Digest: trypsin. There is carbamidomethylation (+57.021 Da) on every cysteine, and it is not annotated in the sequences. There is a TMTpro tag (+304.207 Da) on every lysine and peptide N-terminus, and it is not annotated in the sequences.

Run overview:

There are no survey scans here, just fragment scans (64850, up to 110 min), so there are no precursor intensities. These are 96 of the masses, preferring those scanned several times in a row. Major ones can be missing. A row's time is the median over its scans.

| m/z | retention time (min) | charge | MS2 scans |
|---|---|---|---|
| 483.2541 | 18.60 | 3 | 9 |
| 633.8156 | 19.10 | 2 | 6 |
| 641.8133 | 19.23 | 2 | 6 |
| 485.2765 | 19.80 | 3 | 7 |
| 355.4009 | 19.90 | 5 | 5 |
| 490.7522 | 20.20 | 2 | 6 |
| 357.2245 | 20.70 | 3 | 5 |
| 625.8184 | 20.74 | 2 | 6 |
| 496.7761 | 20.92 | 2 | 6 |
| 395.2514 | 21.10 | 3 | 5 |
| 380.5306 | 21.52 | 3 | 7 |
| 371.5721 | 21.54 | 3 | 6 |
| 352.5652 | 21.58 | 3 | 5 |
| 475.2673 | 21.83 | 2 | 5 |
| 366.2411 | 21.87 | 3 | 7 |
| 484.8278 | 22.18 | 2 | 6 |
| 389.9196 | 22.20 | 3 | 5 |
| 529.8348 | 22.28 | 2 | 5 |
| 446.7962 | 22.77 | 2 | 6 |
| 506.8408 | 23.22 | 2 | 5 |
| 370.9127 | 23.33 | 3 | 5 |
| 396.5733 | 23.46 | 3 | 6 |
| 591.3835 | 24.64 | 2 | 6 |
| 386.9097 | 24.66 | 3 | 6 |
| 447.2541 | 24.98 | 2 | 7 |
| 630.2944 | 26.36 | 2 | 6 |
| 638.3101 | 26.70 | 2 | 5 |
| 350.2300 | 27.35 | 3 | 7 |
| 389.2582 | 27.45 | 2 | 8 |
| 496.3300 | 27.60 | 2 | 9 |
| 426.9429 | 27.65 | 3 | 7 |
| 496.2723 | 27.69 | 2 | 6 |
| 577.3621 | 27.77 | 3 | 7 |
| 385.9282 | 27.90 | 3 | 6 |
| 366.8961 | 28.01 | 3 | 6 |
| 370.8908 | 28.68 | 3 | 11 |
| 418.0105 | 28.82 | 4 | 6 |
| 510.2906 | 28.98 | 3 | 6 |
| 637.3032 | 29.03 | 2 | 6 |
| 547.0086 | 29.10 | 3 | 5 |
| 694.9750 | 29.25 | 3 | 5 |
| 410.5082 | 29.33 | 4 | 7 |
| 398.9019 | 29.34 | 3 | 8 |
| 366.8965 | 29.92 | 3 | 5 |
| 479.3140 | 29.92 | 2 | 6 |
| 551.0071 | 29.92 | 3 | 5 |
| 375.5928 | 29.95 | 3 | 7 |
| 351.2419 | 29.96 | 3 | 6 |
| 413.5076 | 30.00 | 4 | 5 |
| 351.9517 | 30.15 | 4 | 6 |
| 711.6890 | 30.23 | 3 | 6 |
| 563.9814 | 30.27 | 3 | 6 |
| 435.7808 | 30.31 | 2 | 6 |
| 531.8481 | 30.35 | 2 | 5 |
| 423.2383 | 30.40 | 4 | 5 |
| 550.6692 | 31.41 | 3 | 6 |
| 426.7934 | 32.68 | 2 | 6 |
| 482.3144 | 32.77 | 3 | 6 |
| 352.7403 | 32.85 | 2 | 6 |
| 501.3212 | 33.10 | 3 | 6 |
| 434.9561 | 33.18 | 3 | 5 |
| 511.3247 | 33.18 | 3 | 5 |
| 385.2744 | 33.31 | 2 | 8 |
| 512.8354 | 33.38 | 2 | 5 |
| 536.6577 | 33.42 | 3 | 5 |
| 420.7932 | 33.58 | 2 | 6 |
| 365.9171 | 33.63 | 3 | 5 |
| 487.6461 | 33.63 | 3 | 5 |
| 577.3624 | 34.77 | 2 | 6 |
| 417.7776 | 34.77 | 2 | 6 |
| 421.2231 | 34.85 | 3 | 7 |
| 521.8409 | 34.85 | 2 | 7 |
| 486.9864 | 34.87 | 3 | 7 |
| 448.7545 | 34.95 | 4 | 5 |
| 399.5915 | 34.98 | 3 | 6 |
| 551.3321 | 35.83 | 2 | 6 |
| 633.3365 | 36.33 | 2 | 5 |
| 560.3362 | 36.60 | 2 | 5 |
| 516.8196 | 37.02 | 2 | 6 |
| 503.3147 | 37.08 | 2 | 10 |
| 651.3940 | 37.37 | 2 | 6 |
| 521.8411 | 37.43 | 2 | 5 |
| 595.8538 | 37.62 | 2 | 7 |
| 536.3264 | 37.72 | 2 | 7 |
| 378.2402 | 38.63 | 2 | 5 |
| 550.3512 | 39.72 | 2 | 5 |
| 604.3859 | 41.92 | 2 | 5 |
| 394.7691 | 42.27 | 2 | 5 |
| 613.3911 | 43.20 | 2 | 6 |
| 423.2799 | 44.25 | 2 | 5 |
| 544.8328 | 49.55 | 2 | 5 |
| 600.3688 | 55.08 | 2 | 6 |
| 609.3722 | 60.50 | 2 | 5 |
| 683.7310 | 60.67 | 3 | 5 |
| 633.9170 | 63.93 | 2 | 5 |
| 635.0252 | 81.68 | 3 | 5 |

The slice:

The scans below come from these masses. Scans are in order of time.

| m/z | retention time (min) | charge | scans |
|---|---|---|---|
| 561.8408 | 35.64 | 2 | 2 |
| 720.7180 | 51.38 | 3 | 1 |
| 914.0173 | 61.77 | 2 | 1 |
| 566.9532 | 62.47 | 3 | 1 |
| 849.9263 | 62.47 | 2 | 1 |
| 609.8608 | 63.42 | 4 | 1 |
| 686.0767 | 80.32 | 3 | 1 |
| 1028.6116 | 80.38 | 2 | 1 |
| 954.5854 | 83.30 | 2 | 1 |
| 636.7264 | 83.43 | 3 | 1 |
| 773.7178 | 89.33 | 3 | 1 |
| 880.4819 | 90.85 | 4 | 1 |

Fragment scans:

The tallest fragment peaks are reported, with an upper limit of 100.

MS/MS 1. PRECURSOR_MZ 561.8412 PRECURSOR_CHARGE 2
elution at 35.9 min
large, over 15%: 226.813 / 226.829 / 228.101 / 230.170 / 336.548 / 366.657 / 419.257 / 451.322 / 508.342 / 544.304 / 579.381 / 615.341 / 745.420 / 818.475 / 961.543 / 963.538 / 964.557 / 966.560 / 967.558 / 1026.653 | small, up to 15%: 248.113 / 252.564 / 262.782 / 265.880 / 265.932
Marked peaks: no ion series assigned
Putative peptide: unknown

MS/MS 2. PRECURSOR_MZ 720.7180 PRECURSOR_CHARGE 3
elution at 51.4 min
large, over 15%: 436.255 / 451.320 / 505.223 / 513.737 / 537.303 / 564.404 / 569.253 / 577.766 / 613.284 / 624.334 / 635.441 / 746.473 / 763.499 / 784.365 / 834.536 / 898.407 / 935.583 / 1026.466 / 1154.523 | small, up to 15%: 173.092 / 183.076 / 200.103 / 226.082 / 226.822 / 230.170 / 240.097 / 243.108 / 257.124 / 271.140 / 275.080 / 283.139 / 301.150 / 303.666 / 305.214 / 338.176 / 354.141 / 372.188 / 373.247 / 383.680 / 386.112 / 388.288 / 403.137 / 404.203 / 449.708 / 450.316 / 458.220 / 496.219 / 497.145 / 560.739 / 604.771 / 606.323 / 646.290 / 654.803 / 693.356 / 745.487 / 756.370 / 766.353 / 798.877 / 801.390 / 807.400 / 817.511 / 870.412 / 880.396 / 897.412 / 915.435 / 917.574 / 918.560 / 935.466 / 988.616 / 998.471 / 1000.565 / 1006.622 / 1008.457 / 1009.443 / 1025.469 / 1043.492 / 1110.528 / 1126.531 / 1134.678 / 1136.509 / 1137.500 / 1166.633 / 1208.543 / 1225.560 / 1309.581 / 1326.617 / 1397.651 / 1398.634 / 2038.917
Marked peaks: y1 at 451.320, y2 at 564.404, y3 at 635.441, y4 at 763.499, y5 at 834.536, y6 at 935.583, y7 at 1006.622, y8 at 1134.678, b1 at 436.255, b2 at 537.303, b3 at 624.334, b4 at 784.365, b5 at 898.407, b6 at 1026.466, b7 at 1154.523, b8 at 1225.560, b9 at 1326.617, b10 at 1397.651, y4-H2O at 745.487, y4-NH3 at 746.473, y5-NH3 at 817.511, y6-H2O at 917.574, y6-NH3 at 918.560, y7-H2O at 988.616, b3-H2O at 606.323, b4-H2O at 766.353, b5-H2O at 880.396, b6-H2O at 1008.457, b6-NH3 at 1009.443, b7-H2O at 1136.509, b7-NH3 at 1137.500, b8-NH3 at 1208.543, b9-NH3 at 1309.581, a4 at 756.370, a5 at 870.412, a6 at 998.471, a7 at 1126.531, int(AT) at 173.092, int(QA) at 200.103, int(NQ) at 243.108, int(QQ) at 257.124, int(AQA) at 271.140, int(CN) at 275.080, int(QAT-H2O) at 283.139, int(QAT) at 301.150, int(QATA) at 372.188, int(CNQ) at 403.137, intact tag at 305.214
Putative peptide: MTSCNQQATAQALK (confidence 0.99)

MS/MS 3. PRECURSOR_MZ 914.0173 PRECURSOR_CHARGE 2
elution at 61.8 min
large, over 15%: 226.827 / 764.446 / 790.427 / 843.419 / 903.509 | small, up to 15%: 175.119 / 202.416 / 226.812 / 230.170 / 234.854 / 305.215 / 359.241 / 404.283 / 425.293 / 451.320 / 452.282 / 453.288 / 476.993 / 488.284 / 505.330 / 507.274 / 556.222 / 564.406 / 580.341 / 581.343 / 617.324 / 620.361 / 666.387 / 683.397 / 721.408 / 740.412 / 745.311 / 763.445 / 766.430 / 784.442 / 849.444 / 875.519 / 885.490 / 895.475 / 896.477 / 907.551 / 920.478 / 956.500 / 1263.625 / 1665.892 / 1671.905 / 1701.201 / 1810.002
Marked peaks: y1 at 451.320, y2 at 564.406, y5 at 907.551, b2 at 507.274, b5 at 849.444, b6 at 920.478, b9 at 1263.625, intact tag at 305.215
Putative peptide: SDWGVASQQIK (confidence 0.90)

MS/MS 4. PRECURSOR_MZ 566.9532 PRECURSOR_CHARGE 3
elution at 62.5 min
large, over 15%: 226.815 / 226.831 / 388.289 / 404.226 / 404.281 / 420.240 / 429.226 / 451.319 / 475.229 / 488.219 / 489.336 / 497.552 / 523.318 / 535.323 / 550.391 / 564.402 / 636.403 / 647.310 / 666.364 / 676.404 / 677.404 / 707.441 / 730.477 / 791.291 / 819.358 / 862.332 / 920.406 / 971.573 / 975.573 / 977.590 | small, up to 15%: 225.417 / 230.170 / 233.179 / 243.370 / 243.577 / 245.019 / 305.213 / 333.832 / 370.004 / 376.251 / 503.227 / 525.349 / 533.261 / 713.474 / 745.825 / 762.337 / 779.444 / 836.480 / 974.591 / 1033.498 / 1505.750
Marked peaks: y4 at 404.226, y6 at 647.310, y7 at 762.337, y8 at 819.358, y9 at 920.406, y10 at 1033.498, b1 at 404.281, b2 at 535.323, b3 at 666.364, b4 at 779.444, intact tag at 305.213
Putative peptide: VMMLTGDNEGTAR (confidence 0.99)

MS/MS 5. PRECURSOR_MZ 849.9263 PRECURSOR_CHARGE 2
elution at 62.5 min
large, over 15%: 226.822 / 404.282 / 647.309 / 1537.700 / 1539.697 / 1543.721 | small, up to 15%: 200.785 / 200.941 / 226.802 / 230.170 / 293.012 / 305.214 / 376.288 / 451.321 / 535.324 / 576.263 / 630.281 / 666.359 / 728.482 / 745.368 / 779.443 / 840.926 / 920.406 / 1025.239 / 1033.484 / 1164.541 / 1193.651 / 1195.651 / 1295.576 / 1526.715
Same neutral mass as scan 4, at another charge and at about the same time. Shared peaks include that scan's b1, b2, b3, b4, y6, y9 and y10.
Marked peaks: y6 at 647.309, y9 at 920.406, y10 at 1033.484, y11 at 1164.541, y12 at 1295.576, b1 at 404.282, b2 at 535.324, b3 at 666.359, b4 at 779.443, y6-NH3 at 630.281, a1 at 376.288, p-H2O 2+ at 840.926, intact tag at 305.214
Putative peptide: VMMLTGDNEGTAR (confidence 0.90)

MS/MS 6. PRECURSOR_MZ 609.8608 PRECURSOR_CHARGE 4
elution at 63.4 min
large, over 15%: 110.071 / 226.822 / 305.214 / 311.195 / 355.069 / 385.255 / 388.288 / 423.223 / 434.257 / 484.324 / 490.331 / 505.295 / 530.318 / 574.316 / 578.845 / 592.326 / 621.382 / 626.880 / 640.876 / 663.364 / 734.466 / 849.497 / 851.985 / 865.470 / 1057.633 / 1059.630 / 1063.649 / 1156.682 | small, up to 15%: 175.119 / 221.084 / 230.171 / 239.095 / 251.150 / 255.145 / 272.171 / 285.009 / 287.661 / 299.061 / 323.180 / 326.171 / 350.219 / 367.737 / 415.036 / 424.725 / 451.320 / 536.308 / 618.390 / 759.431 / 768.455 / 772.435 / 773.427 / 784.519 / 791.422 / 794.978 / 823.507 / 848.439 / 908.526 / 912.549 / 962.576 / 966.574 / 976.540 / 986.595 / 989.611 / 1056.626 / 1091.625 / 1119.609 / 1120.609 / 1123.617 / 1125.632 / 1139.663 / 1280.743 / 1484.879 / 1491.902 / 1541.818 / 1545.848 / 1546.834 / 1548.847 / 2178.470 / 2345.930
Marked peaks: y1 at 175.119, y2 at 272.171, y3 at 385.255, y4 at 484.324, y5 at 621.382, y5 2+ at 311.195, y6 at 734.466, y6 2+ at 367.737, y7 at 849.497, y8 at 962.576, y9 at 1059.630, y9 2+ at 530.318, y10 at 1156.682, y10 2+ at 578.845, y12 2+ at 823.507, y15 2+ at 966.574, b1 at 434.257, b2 at 505.295, b3 at 592.326, b4 at 663.364, b5 at 791.422, b6 at 848.439, b7 at 1280.743, b7 2+ at 640.876, b11 2+ at 851.985, b12 2+ at 908.526, y2-NH3 at 255.145, y10-NH3 at 1139.663, b3-H2O at 574.316, int(IH) at 251.150, int(PLD) at 326.171, int(IHV) at 350.219, int(PPLD) at 423.223, int(GK) at 490.331, int(PPLDI) at 536.308, int(QGK) at 618.390, immonium H at 110.071, intact tag at 305.214
Putative peptide: EASAQGKPPLDIHVLPR (confidence 0.99)

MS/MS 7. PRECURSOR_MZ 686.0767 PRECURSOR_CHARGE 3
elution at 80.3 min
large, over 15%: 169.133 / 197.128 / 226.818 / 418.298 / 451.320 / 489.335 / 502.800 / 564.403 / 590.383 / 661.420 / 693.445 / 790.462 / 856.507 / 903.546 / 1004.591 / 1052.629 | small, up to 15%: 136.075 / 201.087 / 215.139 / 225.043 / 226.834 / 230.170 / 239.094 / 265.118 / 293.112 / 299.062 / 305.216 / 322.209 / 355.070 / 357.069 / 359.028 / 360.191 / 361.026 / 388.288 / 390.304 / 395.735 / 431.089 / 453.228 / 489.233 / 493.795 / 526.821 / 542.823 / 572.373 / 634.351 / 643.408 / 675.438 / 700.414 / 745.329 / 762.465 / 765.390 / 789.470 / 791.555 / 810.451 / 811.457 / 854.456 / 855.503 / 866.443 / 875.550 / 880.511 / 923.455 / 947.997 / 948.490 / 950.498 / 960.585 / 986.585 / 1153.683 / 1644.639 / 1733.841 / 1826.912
Marked peaks: y1 at 451.320, y2 at 564.403, y3 at 693.445, y4 at 856.507, y6 at 1052.629, y6 2+ at 526.821, y7 at 1153.683, b1 at 418.298, b2 at 489.335, b3 at 590.383, b4 at 661.420, b5 at 790.462, b6 at 903.546, b7 at 1004.591, y3-H2O at 675.438, y12-NH3 2+ at 811.457, b3-H2O at 572.373, b4-H2O at 643.408, b7-H2O at 986.585, a1 at 390.304, a5 at 762.465, a6 at 875.550, int(PV-CO) at 169.133, int(PV) at 197.128, int(AE) at 201.087, int(IT) at 215.139, int(YE-CO) at 265.118, int(YE) at 293.112, int(PVY) at 360.191, int(PVYE) at 489.233, immonium Y at 136.075, intact tag at 305.216
Putative peptide: IATAEITPVYEIK (confidence 0.99)

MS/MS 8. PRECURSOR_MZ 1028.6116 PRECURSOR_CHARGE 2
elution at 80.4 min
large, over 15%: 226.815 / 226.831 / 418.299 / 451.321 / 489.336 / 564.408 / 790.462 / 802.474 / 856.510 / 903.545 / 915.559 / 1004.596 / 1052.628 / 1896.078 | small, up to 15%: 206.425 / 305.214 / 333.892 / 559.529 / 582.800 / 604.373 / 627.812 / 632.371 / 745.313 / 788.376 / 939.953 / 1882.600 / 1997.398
Same neutral mass as scan 7, in a different charge state and at about the same time. The peaks in common include that scan's b2, b5, b6, b7, y1, y2, y4 and y6.
Marked peaks: y1 at 451.321, y2 at 564.408, y4 at 856.510, y6 at 1052.628, b1 at 418.299, b2 at 489.336, b5 at 790.462, b6 at 903.545, b7 at 1004.596, intact tag at 305.214
Putative peptide: IATAEITPVYEIK (confidence 0.99)

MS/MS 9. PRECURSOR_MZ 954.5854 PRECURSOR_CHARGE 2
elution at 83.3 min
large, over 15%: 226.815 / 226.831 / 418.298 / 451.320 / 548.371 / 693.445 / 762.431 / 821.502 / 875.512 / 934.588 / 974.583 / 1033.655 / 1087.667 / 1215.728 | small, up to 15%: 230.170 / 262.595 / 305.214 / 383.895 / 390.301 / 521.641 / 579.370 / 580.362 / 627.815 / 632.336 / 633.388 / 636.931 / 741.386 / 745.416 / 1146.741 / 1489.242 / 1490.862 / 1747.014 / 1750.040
Marked peaks: y1 at 451.320, y2 at 580.362, y3 at 693.445, y4 at 821.502, y5 at 934.588, y6 at 1033.655, y7 at 1146.741, y10 at 1490.862, b1 at 418.298, b3 at 633.388, b4 at 762.431, b5 at 875.512, b6 at 974.583, b7 at 1087.667, b8 at 1215.728, a1 at 390.301, intact tag at 305.214
Putative peptide: LSQEIVIQLEK (confidence 0.99)

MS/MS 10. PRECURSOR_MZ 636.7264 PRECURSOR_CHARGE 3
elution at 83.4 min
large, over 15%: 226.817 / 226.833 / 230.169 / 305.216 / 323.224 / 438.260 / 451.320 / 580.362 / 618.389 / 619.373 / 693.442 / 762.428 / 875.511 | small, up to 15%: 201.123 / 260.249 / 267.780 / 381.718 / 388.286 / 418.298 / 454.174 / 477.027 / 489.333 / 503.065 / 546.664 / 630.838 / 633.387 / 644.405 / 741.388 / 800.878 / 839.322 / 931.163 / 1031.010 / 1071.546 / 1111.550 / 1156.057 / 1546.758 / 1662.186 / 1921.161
The same neutral mass as scan 9, at another charge and at about the same time. Shared peaks include scan 9's b1, b3, b4, b5, y1, y2 and y3.
Marked peaks: y1 at 451.320, y2 at 580.362, y3 at 693.442, b1 at 418.298, b3 at 633.387, b4 at 762.428, b5 at 875.511, intact tag at 305.216
Putative peptide: LSQEIVIQLEK (confidence 0.99)

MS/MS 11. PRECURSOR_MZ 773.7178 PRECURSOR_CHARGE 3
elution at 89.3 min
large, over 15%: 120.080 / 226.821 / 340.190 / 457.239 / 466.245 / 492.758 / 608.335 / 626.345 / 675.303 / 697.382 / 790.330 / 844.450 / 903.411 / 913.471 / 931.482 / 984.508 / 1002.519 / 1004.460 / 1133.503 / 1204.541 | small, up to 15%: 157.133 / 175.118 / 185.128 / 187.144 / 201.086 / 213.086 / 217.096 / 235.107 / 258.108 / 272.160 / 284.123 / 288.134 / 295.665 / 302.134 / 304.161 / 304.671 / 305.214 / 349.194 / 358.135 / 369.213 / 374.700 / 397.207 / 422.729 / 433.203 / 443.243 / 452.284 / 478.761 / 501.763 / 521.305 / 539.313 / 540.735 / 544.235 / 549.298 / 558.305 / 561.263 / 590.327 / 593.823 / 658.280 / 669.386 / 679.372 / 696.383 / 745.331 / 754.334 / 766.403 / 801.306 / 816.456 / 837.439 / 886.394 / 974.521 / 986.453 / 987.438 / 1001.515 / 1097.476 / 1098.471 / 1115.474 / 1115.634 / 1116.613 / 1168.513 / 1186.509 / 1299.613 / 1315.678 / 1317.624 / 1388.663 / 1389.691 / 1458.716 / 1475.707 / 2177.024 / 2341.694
Marked peaks: y1 at 175.118, y2 at 304.161, y3 at 433.203, y4 at 561.263, y5 at 675.303, y6 at 790.330, y7 at 903.411, y8 at 1004.460, y9 at 1133.503, y10 at 1204.541, y11 at 1317.624, y12 at 1388.663, b1 at 452.284, b2 at 539.313, b3 at 626.345, b4 at 697.382, b5 at 844.450, b6 at 931.482, b7 at 1002.519, b10 at 1315.678, y4-NH3 at 544.235, y5-NH3 at 658.280, y7-NH3 at 886.394, y8-H2O at 986.453, y8-NH3 at 987.438, y11-H2O at 1299.613, b2-H2O at 521.305, b3-H2O at 608.335, b4-H2O at 679.372, b6-H2O at 913.471, b7-H2O at 984.508, a4 at 669.386, a5 at 816.456, a7 at 974.521, int(AL-CO) at 157.133, int(AL) at 185.128, int(AE) at 201.086, int(FS-H2O) at 217.096, int(FS) at 235.107, int(QE) at 258.108, int(SAL) at 272.160, int(AET-H2O) at 284.123, int(AET) at 302.134, int(DNQ) at 358.135, immonium F at 120.080, intact tag at 305.214
Putative peptide: FSSAFSALAETLDNQEER (confidence 0.99)

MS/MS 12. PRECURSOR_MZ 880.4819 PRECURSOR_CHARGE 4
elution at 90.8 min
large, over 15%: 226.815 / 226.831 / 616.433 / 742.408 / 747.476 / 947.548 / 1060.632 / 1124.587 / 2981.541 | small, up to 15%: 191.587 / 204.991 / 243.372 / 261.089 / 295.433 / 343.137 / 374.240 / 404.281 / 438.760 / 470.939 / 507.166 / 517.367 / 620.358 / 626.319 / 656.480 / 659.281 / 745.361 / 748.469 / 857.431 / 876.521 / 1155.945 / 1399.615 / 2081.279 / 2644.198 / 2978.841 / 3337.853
Marked peaks: y6 at 742.408, y7 at 857.431, y10 at 1124.587, b1 at 404.281, b2 at 517.367, b3 at 616.433, b4 at 747.476, b5 at 876.521, b6 at 947.548, b7 at 1060.632
Putative peptide: VLVMEALPGVPLSQEASLQQPGIDPEEVIR (confidence 0.90)

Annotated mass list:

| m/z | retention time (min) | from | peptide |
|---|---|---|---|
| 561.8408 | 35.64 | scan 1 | unassigned |
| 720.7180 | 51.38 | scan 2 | MTSCNQQATAQALK |
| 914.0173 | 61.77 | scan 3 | SDWGVASQQIK |
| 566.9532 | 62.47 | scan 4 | VMMLTGDNEGTAR |
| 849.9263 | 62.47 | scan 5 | VMMLTGDNEGTAR |
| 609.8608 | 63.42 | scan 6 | EASAQGKPPLDIHVLPR |
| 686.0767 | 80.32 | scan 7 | IATAEITPVYEIK |
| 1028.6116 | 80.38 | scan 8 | IATAEITPVYEIK |
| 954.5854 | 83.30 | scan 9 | LSQEIVIQLEK |
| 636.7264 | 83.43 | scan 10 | LSQEIVIQLEK |
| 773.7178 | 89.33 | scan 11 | FSSAFSALAETLDNQEER |
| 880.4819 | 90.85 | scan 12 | VLVMEALPGVPLSQEASLQQPGIDPEEVIR |